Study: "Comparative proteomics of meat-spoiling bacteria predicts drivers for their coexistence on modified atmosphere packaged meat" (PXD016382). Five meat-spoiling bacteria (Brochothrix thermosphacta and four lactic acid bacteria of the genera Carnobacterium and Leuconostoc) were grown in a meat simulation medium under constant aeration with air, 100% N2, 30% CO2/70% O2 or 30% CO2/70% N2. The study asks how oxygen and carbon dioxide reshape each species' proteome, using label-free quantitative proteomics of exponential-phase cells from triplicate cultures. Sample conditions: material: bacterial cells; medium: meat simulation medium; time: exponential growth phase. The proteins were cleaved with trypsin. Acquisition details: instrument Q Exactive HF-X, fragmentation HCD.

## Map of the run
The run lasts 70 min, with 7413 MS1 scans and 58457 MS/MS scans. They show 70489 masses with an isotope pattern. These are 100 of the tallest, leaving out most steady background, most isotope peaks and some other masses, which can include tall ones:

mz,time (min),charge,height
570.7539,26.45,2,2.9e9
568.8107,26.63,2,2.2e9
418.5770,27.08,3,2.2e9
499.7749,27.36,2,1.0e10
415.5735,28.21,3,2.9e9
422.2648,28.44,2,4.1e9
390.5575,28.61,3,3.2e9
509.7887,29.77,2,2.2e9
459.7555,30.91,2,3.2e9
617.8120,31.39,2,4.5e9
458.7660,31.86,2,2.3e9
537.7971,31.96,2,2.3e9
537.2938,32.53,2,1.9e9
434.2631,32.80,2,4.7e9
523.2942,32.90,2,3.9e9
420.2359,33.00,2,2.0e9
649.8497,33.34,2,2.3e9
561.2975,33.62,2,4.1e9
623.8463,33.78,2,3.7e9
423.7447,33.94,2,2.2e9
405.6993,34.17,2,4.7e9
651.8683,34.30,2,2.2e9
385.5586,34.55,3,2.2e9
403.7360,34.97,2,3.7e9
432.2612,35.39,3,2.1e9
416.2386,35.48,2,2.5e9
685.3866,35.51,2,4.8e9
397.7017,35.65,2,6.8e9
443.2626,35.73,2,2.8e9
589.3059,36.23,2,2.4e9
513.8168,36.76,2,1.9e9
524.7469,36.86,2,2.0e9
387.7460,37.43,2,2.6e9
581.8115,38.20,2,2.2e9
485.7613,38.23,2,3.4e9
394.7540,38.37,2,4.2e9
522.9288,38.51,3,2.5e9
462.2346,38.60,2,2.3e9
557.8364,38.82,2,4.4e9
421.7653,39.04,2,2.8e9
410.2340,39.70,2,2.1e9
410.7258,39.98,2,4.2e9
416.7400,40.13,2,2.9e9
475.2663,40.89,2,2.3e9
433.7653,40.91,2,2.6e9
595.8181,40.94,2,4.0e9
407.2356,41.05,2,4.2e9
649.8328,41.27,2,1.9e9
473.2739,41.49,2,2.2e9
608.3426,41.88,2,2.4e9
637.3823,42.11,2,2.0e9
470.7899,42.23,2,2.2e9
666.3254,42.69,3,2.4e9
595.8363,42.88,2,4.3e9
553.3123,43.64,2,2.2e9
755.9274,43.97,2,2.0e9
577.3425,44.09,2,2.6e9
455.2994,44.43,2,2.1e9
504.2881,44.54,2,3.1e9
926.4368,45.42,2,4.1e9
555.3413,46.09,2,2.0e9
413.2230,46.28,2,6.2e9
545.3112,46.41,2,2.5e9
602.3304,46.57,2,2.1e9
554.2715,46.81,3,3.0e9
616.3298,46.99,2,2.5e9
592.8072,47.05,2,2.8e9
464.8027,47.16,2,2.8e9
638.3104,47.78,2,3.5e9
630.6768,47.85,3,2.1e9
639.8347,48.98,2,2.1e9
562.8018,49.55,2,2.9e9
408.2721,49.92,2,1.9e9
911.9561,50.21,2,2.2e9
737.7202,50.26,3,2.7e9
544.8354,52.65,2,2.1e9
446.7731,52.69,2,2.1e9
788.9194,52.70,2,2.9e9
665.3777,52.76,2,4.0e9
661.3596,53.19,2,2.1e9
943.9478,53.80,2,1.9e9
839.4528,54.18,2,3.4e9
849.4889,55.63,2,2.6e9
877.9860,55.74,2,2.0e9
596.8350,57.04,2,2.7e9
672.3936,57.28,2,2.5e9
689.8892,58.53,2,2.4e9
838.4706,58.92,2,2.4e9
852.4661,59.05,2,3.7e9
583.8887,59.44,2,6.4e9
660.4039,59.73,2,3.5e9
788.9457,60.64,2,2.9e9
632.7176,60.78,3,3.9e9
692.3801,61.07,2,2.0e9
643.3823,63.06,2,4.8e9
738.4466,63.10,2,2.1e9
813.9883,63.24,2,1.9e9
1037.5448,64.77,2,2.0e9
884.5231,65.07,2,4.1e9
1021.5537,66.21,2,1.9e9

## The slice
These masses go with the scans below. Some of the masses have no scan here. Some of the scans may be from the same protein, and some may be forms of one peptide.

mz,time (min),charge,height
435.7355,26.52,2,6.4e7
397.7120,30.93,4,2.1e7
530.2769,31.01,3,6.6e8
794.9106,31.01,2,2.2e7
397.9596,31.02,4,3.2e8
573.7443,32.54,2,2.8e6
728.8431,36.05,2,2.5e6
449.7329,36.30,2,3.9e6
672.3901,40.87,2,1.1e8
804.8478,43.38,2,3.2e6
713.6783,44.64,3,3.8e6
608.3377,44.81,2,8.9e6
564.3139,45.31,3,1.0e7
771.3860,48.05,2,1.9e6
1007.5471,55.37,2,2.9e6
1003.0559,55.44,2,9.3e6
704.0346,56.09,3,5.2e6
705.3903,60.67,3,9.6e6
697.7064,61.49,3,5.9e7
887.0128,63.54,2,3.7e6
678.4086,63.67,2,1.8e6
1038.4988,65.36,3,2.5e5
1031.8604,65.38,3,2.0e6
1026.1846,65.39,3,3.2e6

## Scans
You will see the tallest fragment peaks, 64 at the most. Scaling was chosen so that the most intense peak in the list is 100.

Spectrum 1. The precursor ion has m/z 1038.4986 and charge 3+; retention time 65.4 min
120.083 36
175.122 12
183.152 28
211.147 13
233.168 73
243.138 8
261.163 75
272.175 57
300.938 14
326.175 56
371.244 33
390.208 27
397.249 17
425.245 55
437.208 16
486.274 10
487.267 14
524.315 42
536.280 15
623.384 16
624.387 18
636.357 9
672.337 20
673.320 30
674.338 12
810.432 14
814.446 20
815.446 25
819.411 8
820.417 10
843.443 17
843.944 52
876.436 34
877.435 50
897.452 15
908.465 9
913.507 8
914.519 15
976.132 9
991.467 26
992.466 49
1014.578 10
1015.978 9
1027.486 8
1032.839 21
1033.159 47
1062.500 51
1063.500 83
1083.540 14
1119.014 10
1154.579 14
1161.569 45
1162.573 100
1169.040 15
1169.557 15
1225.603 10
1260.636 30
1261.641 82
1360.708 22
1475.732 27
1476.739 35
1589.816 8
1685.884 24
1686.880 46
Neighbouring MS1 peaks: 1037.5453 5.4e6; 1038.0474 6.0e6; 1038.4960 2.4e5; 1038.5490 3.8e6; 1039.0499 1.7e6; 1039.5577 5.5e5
Suggested sequence: STFNNTIVTLTDMQGNALAWSSSGSLGFR with a calcium ion in place of two protons (+37.947 Da) (unlocalised)
Probability correct: 40%
Lower-ranked matches: none in contention
Protein: Small ribosomal subunit protein uS11 (rpsK, A0A1D2KGU2), if the peptide is right
Peaks accounted for: 120.08 [imm. F], 876.44 [y17-NH3 2+], 1032.84 [prec-NH3 3+], 897.45 [y9], 1083.54 [y10], 810.43 [y8], 1154.58 [y11], 175.12 [y1], 1119.01 [y21 2+], 636.36 [y6], 819.41 [y16 2+]

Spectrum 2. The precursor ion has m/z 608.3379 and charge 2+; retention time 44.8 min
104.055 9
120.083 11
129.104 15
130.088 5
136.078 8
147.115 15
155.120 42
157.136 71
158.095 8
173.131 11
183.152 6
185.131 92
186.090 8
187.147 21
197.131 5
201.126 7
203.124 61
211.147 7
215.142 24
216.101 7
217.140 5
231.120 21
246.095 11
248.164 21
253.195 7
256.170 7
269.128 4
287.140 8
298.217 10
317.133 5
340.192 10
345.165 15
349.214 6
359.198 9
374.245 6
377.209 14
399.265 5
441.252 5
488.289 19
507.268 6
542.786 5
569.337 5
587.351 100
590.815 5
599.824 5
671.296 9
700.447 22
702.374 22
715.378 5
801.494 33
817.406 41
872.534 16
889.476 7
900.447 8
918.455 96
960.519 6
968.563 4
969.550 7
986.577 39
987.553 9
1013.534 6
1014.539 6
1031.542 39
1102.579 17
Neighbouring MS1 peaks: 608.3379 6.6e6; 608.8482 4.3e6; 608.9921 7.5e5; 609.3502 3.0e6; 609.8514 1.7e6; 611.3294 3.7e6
Suggested sequence: LAITDDPIETK
Probability correct: 99%
Lower-ranked matches: none in contention
Protein: Prephenate dehydratase (pheA, A0A1D2L6V8)
Peaks accounted for: 587.35 [y5], 918.46 [y8], 185.13 [b2], 157.14 [a2], 817.41 [y7], 1031.54 [y9], 215.14 [int(IT)], 702.37 [y6], 187.15 [int(IT-CO)], 248.16 [y2], 1102.58 [y10], 147.12 [y1], 129.10 [y1-H2O], 377.21 [y3], 298.22 [b3], 340.19 [int(PIE)], 359.20 [y3-H2O], 900.45 [y8-H2O], 211.15 [int(PI)], 183.15 [int(PI-CO)], 507.27 [y9-H2O 2+], 1014.54 [y9-H2O 13C], 1013.53 [y9-H2O], 569.34 [y5-H2O], 399.27 [b4], 130.09 [y1-NH3], 599.82 [prec-NH3 2+], 197.13 [int(IT-H2O)], 542.79 [y10-H2O 2+]
Probably mixed in: VMNATLVNNLK (2+, m/z 608.85): 231.12 [b2], 345.17 [b3], 374.25 [y3], 488.29 [y4], 700.45 [y6], 801.49 [y7], 872.53 [y8], 986.58 [y9]

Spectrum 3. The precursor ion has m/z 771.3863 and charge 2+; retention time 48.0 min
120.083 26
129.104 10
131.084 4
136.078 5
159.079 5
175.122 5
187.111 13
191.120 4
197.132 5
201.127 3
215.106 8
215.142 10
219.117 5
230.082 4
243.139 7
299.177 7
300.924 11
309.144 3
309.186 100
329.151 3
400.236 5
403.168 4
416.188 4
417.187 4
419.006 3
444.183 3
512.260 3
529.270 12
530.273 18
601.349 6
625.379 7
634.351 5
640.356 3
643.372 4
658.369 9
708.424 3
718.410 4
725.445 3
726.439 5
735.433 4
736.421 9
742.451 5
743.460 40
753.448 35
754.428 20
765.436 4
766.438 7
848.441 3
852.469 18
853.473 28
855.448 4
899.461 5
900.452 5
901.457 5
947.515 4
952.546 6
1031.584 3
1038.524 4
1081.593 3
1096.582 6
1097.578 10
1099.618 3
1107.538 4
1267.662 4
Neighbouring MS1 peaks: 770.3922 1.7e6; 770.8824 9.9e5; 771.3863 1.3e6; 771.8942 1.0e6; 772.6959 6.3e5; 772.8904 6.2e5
Suggested sequence: unidentified

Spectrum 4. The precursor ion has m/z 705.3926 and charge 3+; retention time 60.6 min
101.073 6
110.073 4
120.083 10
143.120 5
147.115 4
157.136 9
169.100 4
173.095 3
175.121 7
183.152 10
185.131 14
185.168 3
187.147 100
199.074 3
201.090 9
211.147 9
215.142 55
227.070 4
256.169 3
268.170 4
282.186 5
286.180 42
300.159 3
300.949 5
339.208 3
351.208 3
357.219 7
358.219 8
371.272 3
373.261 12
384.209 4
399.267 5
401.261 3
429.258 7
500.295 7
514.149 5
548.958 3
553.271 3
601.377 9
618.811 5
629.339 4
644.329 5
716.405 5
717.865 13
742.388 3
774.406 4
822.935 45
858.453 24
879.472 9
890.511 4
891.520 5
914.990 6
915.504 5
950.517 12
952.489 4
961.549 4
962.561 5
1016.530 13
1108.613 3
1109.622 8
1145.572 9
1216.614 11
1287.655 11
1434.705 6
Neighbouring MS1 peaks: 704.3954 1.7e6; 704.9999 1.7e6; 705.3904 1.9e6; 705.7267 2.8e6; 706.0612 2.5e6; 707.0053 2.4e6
Suggested sequence: TLAIAPLFAAEHYDLDVVR
Probability correct: 99%
Lower-ranked matches: none in contention
Protein: Prephenate dehydratase (pheA, A0A1D2L6V8)
Peaks accounted for: 187.15 [a2], 215.14 [b2], 822.94 [y14 2+], 286.18 [b3], 858.45 [y15 2+], 185.13 [int(LA)], 1016.53 [y8], 717.87 [y12 2+], 950.52 [y17 2+], 373.26 [y3], 1216.61 [y10], 1287.66 [y11], 120.08 [imm. F], 183.15 [int(PL-CO)], 201.09 [int(AE)], 211.15 [int(PL)], 879.47 [y7], 157.14 [int(LA-CO)], 1145.57 [y9], 601.38 [y5], 358.22 [int(PLF)], 429.26 [int(APLF)], 500.30 [int(PLFAA)], 175.12 [y1], 914.99 [y16 2+], 399.27 [b4], 644.33 [y11 2+], 282.19 [int(IAP)], 716.41 [y6], 268.17 [b3-H2O], 169.10 [int(AP)], 774.41 [y13 2+], 629.34 [int(PLFAAE)], 110.07 [imm. H], 371.27 [a4], 256.17 [int(AIA)], 173.10 [int(AE-CO)]

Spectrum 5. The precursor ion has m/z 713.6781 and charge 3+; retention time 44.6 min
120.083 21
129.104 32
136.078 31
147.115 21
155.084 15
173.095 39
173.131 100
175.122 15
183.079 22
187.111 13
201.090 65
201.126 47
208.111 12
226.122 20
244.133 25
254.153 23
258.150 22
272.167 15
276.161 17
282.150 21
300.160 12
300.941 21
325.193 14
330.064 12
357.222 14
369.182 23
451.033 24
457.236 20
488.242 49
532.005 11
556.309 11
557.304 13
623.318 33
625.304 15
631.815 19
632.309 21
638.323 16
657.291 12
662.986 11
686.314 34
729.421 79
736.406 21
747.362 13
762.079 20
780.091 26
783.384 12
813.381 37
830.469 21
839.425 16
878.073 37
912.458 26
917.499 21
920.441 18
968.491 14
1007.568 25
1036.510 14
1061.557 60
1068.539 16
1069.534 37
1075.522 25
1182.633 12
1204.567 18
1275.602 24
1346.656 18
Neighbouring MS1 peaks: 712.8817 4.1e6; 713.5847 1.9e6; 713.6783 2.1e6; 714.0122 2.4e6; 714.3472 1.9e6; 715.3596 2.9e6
Suggested sequence: EAVSSTAFAAEYVSTHPDEK
Probability correct: 99%
Lower-ranked matches: none in contention
Protein: Prephenate dehydratase (pheA, A0A1D2L6V8)
Peaks accounted for: 201.09 [b2], 488.24 [y4], 173.10 [a2], 813.38 [y7], 129.10 [y1-H2O], 136.08 [imm. Y], 912.46 [y8], 1075.52 [y9], 1275.60 [y11], 369.18 [b4-H2O], 258.15 [y2-H2O], 183.08 [b2-H2O], 120.08 [imm. F], 282.15 [b3-H2O], 147.12 [y1], 1204.57 [y10], 920.44 [y17 2+], 1346.66 [y12], 276.16 [y2], 272.17 [a3], 625.30 [y5], 747.36 [y13 2+], 300.16 [b3]

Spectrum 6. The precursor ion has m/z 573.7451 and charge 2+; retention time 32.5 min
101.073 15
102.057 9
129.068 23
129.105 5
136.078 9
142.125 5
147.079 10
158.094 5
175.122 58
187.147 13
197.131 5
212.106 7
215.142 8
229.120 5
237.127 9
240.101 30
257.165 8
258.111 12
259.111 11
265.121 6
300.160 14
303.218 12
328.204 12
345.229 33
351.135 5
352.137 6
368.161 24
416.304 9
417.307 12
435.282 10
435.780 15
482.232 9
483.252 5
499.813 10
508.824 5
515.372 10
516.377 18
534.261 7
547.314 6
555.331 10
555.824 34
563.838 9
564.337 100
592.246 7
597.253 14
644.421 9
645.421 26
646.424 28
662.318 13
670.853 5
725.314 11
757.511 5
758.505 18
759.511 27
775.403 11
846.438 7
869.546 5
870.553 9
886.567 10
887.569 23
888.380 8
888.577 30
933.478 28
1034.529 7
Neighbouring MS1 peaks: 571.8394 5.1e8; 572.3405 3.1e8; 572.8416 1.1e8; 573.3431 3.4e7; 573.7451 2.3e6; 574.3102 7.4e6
Suggested sequence: SGNYQDFC(cam)R
Probability correct: 90%
Lower-ranked matches: none in contention
Protein: Uncharacterized protein (CNY62_02515, A0A291BW72)
Peaks accounted for: 175.12 [y1], 597.25 [y4], 725.31 [y5], 136.08 [imm. Y], 888.38 [y6], 158.09 [y1-NH3]

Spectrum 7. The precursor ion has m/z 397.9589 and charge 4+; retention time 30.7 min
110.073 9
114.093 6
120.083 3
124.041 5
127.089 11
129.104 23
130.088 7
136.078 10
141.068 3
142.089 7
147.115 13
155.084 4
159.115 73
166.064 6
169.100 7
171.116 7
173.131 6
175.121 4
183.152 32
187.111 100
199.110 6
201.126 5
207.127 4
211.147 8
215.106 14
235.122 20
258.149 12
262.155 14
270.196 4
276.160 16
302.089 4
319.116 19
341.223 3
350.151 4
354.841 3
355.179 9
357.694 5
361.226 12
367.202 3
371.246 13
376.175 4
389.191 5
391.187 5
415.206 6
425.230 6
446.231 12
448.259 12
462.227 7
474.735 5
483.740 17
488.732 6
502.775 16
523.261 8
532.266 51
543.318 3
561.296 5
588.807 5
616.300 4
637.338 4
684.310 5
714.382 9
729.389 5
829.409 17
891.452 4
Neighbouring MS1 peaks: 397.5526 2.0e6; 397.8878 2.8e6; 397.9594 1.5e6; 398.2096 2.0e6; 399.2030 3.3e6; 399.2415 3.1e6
Suggested sequence: DVTPIPHN(deam)GC(cam)RPPK
Probability correct: 99%
Lower-ranked matches: none in contention
Protein: Small ribosomal subunit protein uS11 (rpsK, A0A1D2KGU2)
Peaks accounted for: 187.11 [a2], 532.27 [y9 2+], 129.10 [y1-H2O], 829.41 [y7], 483.74 [y8 2+], 215.11 [b2], 147.12 [y1], 355.18 [y9 3+], 714.38 [y6], 110.07 [imm. H], 130.09 [y1-NH3], 171.12 [y3 2+], 425.23 [y11 3+], 415.21 [y7 2+], 357.69 [y6 2+], 588.81 [y10 2+], 637.34 [y11 2+], 350.15 [int(PHN(deam))], 341.22 [y3]

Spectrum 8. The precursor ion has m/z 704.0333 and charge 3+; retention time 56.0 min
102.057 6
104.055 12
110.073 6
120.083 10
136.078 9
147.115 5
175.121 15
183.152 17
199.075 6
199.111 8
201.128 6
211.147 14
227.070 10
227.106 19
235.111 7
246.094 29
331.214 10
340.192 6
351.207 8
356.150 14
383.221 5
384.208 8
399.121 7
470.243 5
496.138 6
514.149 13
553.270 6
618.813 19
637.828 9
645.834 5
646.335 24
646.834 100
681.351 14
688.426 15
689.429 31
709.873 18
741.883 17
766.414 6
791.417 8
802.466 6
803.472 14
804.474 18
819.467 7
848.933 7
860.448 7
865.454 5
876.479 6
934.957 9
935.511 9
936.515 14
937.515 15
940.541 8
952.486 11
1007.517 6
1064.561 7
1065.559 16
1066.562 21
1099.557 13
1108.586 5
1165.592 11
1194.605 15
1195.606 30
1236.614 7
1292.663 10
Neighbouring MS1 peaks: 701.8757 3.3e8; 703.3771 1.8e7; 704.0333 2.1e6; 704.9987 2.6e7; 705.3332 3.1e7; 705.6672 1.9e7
Suggested sequence: MNIGYLGPVGTFSYQVAHR
Probability correct: 99%
Lower-ranked matches: none in contention
Protein: Prephenate dehydratase (pheA, A0A1D2L6V8)
Peaks accounted for: 246.09 [b2], 709.87 [y13 2+], 175.12 [y1], 104.06 [imm. M], 1165.59 [y10], 120.08 [imm. F], 136.08 [imm. Y], 860.45 [y7], 110.07 [imm. H], 1007.52 [y8], 766.41 [y14 2+], 383.22 [y3]
Probably mixed in: EDGDDVFVHFSAIQSDGFK (3+, m/z 705.00): 147.12 [y1], 351.21 [y3], 553.27 [y5], 865.45 [y8], 952.49 [y9], 1099.56 [y10], 1236.61 [y11]

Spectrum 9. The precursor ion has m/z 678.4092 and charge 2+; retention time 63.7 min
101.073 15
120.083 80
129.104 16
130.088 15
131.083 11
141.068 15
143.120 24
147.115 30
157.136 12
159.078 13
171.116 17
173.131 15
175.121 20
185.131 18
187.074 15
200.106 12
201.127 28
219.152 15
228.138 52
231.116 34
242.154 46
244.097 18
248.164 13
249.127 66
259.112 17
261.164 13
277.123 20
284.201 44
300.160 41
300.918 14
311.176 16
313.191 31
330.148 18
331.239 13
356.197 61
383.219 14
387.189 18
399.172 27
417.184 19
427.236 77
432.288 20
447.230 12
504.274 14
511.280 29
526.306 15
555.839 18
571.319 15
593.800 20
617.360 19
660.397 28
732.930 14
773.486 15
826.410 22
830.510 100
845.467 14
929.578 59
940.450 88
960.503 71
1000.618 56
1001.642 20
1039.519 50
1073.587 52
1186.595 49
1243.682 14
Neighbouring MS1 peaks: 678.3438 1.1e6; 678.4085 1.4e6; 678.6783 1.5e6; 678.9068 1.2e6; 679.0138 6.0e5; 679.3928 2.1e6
Suggested sequence: (carb)-ALQAVGLEVTAIK
Probability correct: 85%
Lower-ranked matches: none in contention
Protein: Small ribosomal subunit protein uS11 (rpsK, A0A1D2KGU2)
Peaks accounted for: 830.51 [y8], 427.24 [b4], 356.20 [b3], 929.58 [y9], 1000.62 [y10], 228.14 [b2], 300.16 [int(GLE)], 313.19 [int(LQA)], 147.12 [y1], 660.40 [y6], 432.29 [y4], 555.84 [y11-H2O 2+], 129.10 [y1-H2O], 526.31 [b5], 773.49 [y7], 130.09 [y1-NH3], 101.07 [imm. Q], 331.24 [y3]

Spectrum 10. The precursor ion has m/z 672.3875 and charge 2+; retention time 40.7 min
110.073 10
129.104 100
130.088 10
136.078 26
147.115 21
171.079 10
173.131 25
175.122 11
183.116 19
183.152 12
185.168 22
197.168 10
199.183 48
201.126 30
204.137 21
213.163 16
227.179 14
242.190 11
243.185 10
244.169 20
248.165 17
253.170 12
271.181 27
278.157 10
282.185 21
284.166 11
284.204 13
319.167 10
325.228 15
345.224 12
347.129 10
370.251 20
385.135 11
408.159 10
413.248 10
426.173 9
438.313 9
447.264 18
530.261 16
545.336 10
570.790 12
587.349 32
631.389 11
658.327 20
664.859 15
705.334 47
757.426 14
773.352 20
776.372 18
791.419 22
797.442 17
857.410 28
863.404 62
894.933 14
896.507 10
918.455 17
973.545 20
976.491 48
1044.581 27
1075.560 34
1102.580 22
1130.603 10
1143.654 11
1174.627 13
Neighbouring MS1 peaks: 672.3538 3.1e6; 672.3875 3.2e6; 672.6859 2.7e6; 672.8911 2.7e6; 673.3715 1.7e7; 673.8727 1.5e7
Against scan 2, the neutral mass is about 128.10 Da heavier. Shared peaks include that scan's y1, y2, y5, y8 and y10.
Suggested sequence: KLAITDDPIETK
Probability correct: 90%
Lower-ranked matches: none in contention
Protein: Prephenate dehydratase (pheA, A0A1D2L6V8)
Peaks accounted for: 129.10 [y1-H2O], 587.35 [y5], 1102.58 [y10], 147.12 [y1], 248.17 [y2], 918.46 [y8], 757.43 [b7], 242.19 [b2], 130.09 [y1-NH3]
Probably mixed in: VTVANNTVSLTPK (2+, m/z 672.38): 201.13 [b2], 244.17 [y2], 545.34 [y5], 973.55 [y9], 1044.58 [y10], 1143.65 [y11]

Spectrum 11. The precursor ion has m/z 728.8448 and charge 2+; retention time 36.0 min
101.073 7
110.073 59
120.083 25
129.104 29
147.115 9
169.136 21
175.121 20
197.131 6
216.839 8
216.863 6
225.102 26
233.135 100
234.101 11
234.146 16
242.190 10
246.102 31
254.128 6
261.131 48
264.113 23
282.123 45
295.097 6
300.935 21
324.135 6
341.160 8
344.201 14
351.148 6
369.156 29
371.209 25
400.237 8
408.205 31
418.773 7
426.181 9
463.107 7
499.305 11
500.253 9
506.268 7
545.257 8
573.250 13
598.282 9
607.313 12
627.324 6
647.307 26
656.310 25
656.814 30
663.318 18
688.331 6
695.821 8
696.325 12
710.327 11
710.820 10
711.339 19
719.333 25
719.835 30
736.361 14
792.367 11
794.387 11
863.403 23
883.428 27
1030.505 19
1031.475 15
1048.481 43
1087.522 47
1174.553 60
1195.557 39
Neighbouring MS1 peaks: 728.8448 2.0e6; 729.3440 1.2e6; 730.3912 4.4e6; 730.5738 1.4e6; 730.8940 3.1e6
Suggested sequence: M(ox)LFGQAEYEHSK as its M+1 isotope
Probability correct: 99%
Lower-ranked matches: none in contention
Protein: Glycine--tRNA ligase alpha subunit (glyQ, A0A1D2K7X4)
Peaks accounted for: 233.14 [a2], 110.07 [imm. H], 261.13 [b2], 1048.48 [y9], 1195.56 [y10], 408.21 [b3], 719.84 [prec-NH3 2+], 129.10 [y1-H2O], 120.08 [imm. F], 719.33 [prec-H2O 2+], 371.21 [y3], 863.40 [y7], 663.32 [y5], 234.15 [y2], 344.20 [b3-CH4SO], 792.37 [y6], 500.25 [y4], 147.12 [y1], 598.28 [y10 2+], 101.07 [imm. Q], 197.13 [b2-CH4SO]
Probably mixed in: GSHSGFFETTTER (2+, m/z 728.33): 175.12 [y1], 282.12 [b3], 369.16 [b4], 426.18 [b5], 506.27 [y4], 573.25 [b6], 607.31 [y5], 736.36 [y6], 883.43 [y7], 1030.51 [y8], 1087.52 [y9], 1174.55 [y10]

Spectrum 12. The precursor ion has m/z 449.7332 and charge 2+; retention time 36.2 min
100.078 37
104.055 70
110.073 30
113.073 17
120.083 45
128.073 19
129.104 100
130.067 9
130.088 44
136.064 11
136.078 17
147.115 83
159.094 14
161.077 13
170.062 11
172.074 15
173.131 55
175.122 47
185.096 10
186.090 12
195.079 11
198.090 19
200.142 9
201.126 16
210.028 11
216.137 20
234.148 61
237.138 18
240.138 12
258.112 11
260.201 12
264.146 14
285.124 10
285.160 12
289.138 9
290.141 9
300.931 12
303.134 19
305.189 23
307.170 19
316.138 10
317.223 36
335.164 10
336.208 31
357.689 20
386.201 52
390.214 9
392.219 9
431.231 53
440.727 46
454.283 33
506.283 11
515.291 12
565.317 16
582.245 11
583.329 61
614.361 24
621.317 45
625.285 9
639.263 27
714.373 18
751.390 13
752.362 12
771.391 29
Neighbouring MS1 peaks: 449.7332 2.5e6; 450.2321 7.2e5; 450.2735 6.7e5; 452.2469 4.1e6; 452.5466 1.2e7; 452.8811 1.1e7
Suggested sequence: (fo)-VGMEHGLK
Probability correct: 90%
Lower-ranked matches: none in contention
Protein: Small ribosomal subunit protein uS11 (rpsK, A0A1D2KGU2)
Peaks accounted for: 129.10 [y1-H2O], 147.12 [y1], 104.06 [imm. M], 583.33 [y5], 386.20 [y7 2+], 440.73 [prec-H2O 2+], 130.09 [y1-NH3], 100.08 [a1], 317.22 [y3], 454.28 [y4], 110.07 [imm. H], 771.39 [y7], 639.26 [b6], 357.69 [y6 2+], 128.07 [b1], 714.37 [y6], 565.32 [y5-H2O], 260.20 [y2], 582.25 [b5], 185.10 [b2], 316.14 [b3]

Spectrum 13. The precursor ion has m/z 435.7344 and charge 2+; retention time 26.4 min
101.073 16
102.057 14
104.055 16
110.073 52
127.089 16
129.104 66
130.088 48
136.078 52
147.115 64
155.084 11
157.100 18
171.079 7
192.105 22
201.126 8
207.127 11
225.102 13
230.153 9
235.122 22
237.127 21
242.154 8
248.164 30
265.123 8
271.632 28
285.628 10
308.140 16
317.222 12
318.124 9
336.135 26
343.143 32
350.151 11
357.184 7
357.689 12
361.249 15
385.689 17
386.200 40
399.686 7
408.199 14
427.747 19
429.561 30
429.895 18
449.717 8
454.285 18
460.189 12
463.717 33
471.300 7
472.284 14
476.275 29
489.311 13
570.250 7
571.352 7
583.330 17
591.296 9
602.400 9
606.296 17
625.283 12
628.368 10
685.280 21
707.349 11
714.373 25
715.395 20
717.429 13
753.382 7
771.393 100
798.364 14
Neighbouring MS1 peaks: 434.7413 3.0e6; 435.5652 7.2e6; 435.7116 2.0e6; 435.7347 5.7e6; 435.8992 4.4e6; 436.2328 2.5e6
Against scan 12, the neutral mass is about 28.00 Da lighter. Recurring here: that scan's y1, y3, y4, y5, y6, y6 2+, y7 and y7 2+. Shifted by that mass: that scan's b2 to 157.10.
Suggested sequence: VGMEHGLK
Probability correct: 99%
Lower-ranked matches: none in contention
Protein: Small ribosomal subunit protein uS11 (rpsK, A0A1D2KGU2)
Peaks accounted for: 771.39 [y7], 129.10 [a2], 147.12 [y1], 110.07 [imm. H], 130.09 [y1-NH3], 386.20 [y7 2+], 714.37 [y6], 454.29 [y4], 157.10 [b2], 583.33 [y5], 104.06 [imm. M], 102.06 [imm. E], 317.22 [y3], 357.69 [y6 2+], 753.38 [y7-H2O]

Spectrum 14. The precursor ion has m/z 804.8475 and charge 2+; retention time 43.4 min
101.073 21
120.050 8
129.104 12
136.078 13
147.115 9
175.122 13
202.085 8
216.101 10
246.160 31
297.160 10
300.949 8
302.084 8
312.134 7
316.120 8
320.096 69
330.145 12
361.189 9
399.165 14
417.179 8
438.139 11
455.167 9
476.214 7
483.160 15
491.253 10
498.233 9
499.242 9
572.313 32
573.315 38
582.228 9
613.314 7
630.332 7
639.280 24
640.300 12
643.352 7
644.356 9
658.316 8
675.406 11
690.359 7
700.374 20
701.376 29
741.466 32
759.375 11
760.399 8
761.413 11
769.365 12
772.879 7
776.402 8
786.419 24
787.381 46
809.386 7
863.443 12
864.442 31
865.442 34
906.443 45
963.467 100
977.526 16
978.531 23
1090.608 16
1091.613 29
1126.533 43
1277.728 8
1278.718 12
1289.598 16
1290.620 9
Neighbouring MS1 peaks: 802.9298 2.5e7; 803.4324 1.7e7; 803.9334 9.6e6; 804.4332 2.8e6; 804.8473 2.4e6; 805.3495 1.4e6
Suggested sequence: DGM(ox)YYGPGIYDDAR
Probability correct: 99%
Lower-ranked matches: none in contention
Protein: Peptidase M20 (CNY62_03945, A0A1D2LUS9)
Peaks accounted for: 963.47 [y9], 320.10 [b3], 906.44 [y8], 1126.53 [y10], 246.16 [y2], 639.28 [y5], 1289.60 [y11], 483.16 [b4], 136.08 [imm. Y], 175.12 [y1], 582.23 [b5-CH4SO], 361.19 [y3], 455.17 [a4], 302.08 [b3-H2O], 476.21 [y4], 809.39 [y7]

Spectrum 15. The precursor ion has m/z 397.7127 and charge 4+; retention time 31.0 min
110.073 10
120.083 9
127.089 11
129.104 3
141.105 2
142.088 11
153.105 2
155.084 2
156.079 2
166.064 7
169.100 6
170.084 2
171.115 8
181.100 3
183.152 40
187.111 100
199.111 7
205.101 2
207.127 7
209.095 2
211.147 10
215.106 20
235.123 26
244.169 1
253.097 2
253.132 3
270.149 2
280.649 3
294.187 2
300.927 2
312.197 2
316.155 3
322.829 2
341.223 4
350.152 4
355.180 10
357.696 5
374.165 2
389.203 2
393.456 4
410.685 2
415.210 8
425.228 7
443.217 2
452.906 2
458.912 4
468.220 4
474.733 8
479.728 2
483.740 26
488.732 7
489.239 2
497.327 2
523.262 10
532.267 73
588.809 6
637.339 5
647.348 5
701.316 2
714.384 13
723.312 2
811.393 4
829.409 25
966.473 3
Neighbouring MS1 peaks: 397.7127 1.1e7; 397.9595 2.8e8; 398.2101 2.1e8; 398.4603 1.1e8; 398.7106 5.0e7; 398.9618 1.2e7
Relative to scan 7, the neutral mass is about 0.98 Da lighter. Recurring here: that scan's b2, y3, y3 2+, y6 and y6 2+.
Suggested sequence: DVTPIPHNGC(cam)RPPK
Probability correct: 90%
Lower-ranked matches: none in contention
Protein: Small ribosomal subunit protein uS11 (rpsK, A0A1D2KGU2)
Peaks accounted for: 187.11 [a2], 215.11 [b2], 714.38 [y6], 110.07 [imm. H], 523.26 [y9-NH3 2+], 171.12 [y3 2+], 474.73 [y8-NH3 2+], 357.70 [y6 2+], 811.39 [y7-NH3], 341.22 [y3], 393.46 [prec-NH3 4+], 129.10 [y1-H2O], 316.16 [b3], 497.33 [y4], 312.20 [int(TPI)], 294.19 [int(TPI-H2O)], 374.17 [int(GC(cam)R)], 244.17 [y2]

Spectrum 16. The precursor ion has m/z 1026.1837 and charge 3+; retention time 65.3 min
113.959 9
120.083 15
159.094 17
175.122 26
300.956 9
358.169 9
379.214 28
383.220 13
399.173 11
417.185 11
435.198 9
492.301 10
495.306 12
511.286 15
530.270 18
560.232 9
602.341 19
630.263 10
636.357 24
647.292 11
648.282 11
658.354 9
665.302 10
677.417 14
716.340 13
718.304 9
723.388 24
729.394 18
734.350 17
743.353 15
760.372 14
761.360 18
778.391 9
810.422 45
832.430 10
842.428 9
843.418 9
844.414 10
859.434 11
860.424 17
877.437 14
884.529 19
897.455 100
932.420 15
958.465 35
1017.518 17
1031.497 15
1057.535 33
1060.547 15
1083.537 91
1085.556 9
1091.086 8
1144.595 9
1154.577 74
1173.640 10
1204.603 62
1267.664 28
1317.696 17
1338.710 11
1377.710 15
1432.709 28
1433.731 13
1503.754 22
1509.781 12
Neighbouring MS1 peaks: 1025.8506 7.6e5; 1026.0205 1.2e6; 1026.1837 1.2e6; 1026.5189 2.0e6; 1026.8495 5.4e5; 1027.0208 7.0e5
Suggested sequence: STFNNTIVTLTDMQGNALAWSSSGSLGFR as its M+1 isotope
Probability correct: 90%
Lower-ranked matches: none in contention
Protein: Small ribosomal subunit protein uS11 (rpsK, A0A1D2KGU2)
Peaks accounted for: 897.46 [y9], 1083.54 [y10], 1154.58 [y11], 810.42 [y8], 1267.66 [y12], 379.21 [y3], 175.12 [y1], 636.36 [y6], 723.39 [y7], 761.36 [b7-NH3], 860.42 [b8-NH3], 159.09 [imm. W], 120.08 [imm. F], 760.37 [b7-H2O], 1509.78 [y15], 647.29 [b6-H2O], 1338.71 [y13], 665.30 [b6], 492.30 [y4], 778.39 [b7]

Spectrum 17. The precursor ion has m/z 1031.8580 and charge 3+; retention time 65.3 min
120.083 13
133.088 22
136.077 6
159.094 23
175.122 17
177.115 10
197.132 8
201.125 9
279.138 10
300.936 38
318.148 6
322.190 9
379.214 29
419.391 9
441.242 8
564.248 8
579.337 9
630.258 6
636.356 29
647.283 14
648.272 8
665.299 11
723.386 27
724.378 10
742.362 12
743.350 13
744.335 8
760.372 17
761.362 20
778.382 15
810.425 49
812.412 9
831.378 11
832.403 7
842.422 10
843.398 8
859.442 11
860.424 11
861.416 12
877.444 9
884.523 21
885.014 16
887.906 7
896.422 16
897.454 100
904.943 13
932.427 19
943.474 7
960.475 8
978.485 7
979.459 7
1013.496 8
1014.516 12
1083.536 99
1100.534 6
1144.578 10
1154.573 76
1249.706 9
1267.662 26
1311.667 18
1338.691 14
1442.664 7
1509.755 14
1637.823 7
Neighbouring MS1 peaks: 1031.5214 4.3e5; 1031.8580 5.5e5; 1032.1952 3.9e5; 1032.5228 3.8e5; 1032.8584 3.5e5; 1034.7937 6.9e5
Suggested sequence: STFNNTIVTLTDM(ox)QGNALAWSSSGSLGFR as its M+2 isotope
Probability correct: 90%
Lower-ranked matches: none in contention
Protein: Small ribosomal subunit protein uS11 (rpsK, A0A1D2KGU2)
Peaks accounted for: 897.45 [y9], 1083.54 [y10], 1154.57 [y11], 810.43 [y8], 379.21 [y3], 636.36 [y6], 723.39 [y7], 1267.66 [y12], 159.09 [imm. W], 761.36 [b7-NH3], 175.12 [y1], 760.37 [b7-H2O], 778.38 [b7], 1338.69 [y13], 1509.76 [y15], 647.28 [b6-H2O], 120.08 [imm. F], 860.42 [b8-NH3], 859.44 [b8-H2O], 665.30 [b6], 579.34 [y5], 201.13 [int(VT)], 877.44 [b8], 322.19 [y2], 648.27 [b6-NH3], 564.25 [b5], 960.48 [b9-H2O], 978.49 [b9], 1637.82 [y16], 318.15 [b3-H2O]

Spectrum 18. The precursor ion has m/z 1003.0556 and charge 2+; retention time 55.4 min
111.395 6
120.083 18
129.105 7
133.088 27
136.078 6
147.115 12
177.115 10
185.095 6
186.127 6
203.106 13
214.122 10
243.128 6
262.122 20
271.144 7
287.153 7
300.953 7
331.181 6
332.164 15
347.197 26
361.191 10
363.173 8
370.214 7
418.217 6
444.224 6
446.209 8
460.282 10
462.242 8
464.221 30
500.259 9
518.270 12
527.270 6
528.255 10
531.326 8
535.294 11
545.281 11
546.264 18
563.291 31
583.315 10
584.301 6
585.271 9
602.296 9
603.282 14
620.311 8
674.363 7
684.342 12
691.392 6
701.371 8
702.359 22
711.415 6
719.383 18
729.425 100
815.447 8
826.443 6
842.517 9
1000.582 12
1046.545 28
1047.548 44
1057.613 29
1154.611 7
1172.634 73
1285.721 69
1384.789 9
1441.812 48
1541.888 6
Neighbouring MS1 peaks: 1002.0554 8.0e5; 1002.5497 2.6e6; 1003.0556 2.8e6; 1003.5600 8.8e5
Suggested sequence: TTFNVGVIN(deam)GGTIPTAIAEK as its M+1 isotope
Probability correct: 90%
Lower-ranked matches: none in contention
Protein: Peptidase M20 (CNY62_03945, A0A1D2LUS9)
Peaks accounted for: 729.43 [y7], 1172.63 [y12], 1285.72 [y13], 1441.81 [y15], 563.29 [b5], 464.22 [b4], 1057.61 [y11], 347.20 [y3], 702.36 [b7-NH3], 262.12 [int(FN)], 120.08 [imm. F], 546.26 [b5-NH3], 719.38 [b7], 332.16 [b3-H2O], 603.28 [b6-NH3], 203.11 [b2], 1000.58 [y10], 147.12 [y1], 535.29 [a5], 545.28 [b5-H2O], 583.32 [int(PTAIAE)], 460.28 [y4], 214.12 [int(NV)], 361.19 [int(FNV)], 602.30 [b6-H2O], 842.52 [y8], 1384.79 [y14], 363.17 [int(TFN)], 701.37 [b7-H2O], 462.24 [int(TFNV)], 620.31 [b6], 815.45 [b8-NH3], 446.21 [b4-H2O], 531.33 [y5], 370.21 [int(NVGV)], 271.14 [int(NVG)], 129.11 [y1-H2O], 691.39 [a7], 186.13 [int(NV-CO)], 711.42 [y7-H2O], 185.10 [b2-H2O], 418.22 [int(FNVG)]

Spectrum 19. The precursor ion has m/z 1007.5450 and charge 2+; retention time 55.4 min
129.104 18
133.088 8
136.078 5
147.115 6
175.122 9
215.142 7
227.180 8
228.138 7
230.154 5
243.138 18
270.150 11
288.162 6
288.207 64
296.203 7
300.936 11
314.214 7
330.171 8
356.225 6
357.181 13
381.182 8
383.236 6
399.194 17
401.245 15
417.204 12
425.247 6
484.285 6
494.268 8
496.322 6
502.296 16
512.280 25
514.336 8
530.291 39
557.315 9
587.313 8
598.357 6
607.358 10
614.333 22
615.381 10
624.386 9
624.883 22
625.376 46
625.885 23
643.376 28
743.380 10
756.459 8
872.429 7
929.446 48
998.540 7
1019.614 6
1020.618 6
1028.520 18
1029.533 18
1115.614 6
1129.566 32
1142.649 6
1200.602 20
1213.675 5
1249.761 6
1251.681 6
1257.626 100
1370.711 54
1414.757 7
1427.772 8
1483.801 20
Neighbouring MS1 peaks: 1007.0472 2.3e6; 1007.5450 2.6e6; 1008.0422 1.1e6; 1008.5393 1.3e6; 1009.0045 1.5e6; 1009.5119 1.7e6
Suggested sequence: LESSLIIGATVGEEGPGDLR as its M+1 isotope
Probability correct: 99%
Lower-ranked matches: none in contention
Protein: Peptidase M20 (CNY62_03945, A0A1D2LUS9)
Peaks accounted for: 1257.63 [y13], 288.21 [y2], 1370.71 [y14], 929.45 [y9], 530.29 [b5], 1129.57 [y11], 643.38 [b6], 512.28 [b5-H2O], 614.33 [y6], 1200.60 [y12], 1483.80 [y15], 1028.52 [y10], 243.14 [b2], 399.19 [b4-H2O], 502.30 [a5], 401.25 [int(SSLI)], 417.20 [b4], 270.15 [int(SSL-H2O)], 615.38 [a6], 743.38 [y7], 557.32 [y5], 175.12 [y1], 227.18 [int(LI)], 330.17 [b3], 756.46 [b7], 215.14 [a2], 872.43 [y8], 314.21 [int(SLI)], 296.20 [int(SLI-H2O)], 288.16 [int(SSL)]

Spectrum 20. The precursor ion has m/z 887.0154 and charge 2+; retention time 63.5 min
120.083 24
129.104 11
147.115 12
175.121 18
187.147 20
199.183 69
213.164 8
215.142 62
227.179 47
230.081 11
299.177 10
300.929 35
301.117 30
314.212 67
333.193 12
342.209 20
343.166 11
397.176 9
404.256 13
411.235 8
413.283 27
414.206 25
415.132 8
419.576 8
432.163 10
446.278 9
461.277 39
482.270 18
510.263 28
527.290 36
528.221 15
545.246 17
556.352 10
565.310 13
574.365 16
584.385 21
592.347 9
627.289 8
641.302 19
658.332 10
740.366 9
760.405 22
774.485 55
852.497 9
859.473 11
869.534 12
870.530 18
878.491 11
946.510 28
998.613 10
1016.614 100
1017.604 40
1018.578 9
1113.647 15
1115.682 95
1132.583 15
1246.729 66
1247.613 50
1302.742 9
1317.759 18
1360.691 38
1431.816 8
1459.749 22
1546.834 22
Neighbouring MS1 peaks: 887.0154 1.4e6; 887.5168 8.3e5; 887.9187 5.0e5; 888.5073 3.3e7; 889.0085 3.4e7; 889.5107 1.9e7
Suggested sequence: LLDNAMVEISLLGGTVK
Probability correct: 90%
Lower-ranked matches: none in contention
Protein: Prephenate dehydratase (pheA, A0A1D2L6V8)
Peaks accounted for: 1016.61 [y10], 1115.68 [y11], 199.18 [a2], 314.21 [a3], 1246.73 [y12], 774.49 [y8], 227.18 [b2], 461.28 [y5], 527.29 [b5], 301.12 [int(DNA)], 510.26 [b5-NH3], 414.21 [int(LDNA)], 1546.83 [y15], 342.21 [b3], 641.30 [b6-NH3], 1317.76 [y13], 574.37 [y6], 404.26 [y4], 147.12 [y1], 129.10 [y1-H2O], 878.49 [prec-NH3 2+], 230.08 [int(DN)], 343.17 [int(LDN)], 658.33 [b6], 432.16 [int(DNAM)], 998.61 [y10-H2O], 556.35 [y6-H2O], 1431.82 [y14]
Probably mixed in: TLVVIDDASVNAEISAR (2+, m/z 886.98): 175.12 [y1], 215.14 [b2], 333.19 [y3], 413.28 [b4], 446.28 [y4], 760.41 [y7], 859.47 [y8], 946.51 [y9], 1132.58 [y11], 1360.69 [y13]

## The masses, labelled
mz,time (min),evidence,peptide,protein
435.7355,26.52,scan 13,VGMEHGLK,rpsK
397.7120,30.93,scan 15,DVTPIPHNGC(cam)RPPK,rpsK
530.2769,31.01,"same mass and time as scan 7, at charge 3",DVTPIPHN(deam)GC(cam)RPPK,rpsK
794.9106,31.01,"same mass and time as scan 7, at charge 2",DVTPIPHN(deam)GC(cam)RPPK,rpsK
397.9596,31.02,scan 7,DVTPIPHN(deam)GC(cam)RPPK,rpsK
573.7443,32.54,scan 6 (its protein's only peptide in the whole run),SGNYQDFC(cam)R,Uncharacterized protein (A0A291BW72) (rests on one peptide)
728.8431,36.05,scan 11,M(ox)LFGQAEYEHSK as its M+1 isotope,glyQ
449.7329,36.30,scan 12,(fo)-VGMEHGLK,rpsK
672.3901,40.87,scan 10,KLAITDDPIETK,pheA
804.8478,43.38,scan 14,DGM(ox)YYGPGIYDDAR,Peptidase M20 (A0A1D2LUS9)
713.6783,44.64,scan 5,EAVSSTAFAAEYVSTHPDEK,pheA
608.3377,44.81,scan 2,LAITDDPIETK,pheA
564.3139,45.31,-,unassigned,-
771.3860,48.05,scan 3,unassigned,-
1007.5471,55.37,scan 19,LESSLIIGATVGEEGPGDLR as its M+1 isotope,Peptidase M20 (A0A1D2LUS9)
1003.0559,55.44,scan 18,TTFNVGVIN(deam)GGTIPTAIAEK as its M+1 isotope,Peptidase M20 (A0A1D2LUS9)
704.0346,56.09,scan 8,MNIGYLGPVGTFSYQVAHR,pheA
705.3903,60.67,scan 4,TLAIAPLFAAEHYDLDVVR,pheA
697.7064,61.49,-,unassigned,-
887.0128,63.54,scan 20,LLDNAMVEISLLGGTVK,pheA
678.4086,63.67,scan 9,(carb)-ALQAVGLEVTAIK,rpsK
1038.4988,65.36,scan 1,"STFNNTIVTLTDMQGNALAWSSSGSLGFR plus a calcium ion in place of two protons (+37.947 Da), site not determined (only a guess)","rpsK, if the peptide is right"
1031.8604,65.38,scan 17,STFNNTIVTLTDM(ox)QGNALAWSSSGSLGFR as its M+2 isotope,rpsK
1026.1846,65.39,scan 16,STFNNTIVTLTDMQGNALAWSSSGSLGFR as its M+1 isotope,rpsK

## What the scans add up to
- Scans 2, 4, 5, 8, 10 and 20: 6 peptides of Prephenate dehydratase (pheA, A0A1D2L6V8). These scans cover residues 1-19, 126-164, 184-195 and 253-269 of its 280 residues.
- Scans 7, 9, 12, 13, 15, 16 and 17: 4 peptides of Small ribosomal subunit protein uS11 (rpsK, A0A1D2KGU2). These scans cover residues 25-53, 73-80 and 99-125 of its 129 residues. Scan 1 may belong here too.
- Scans 14, 18 and 19: 3 peptides of Peptidase M20 (CNY62_03945, A0A1D2LUS9). These scans cover residues 118-131, 150-169 and 247-266 of its 422 residues.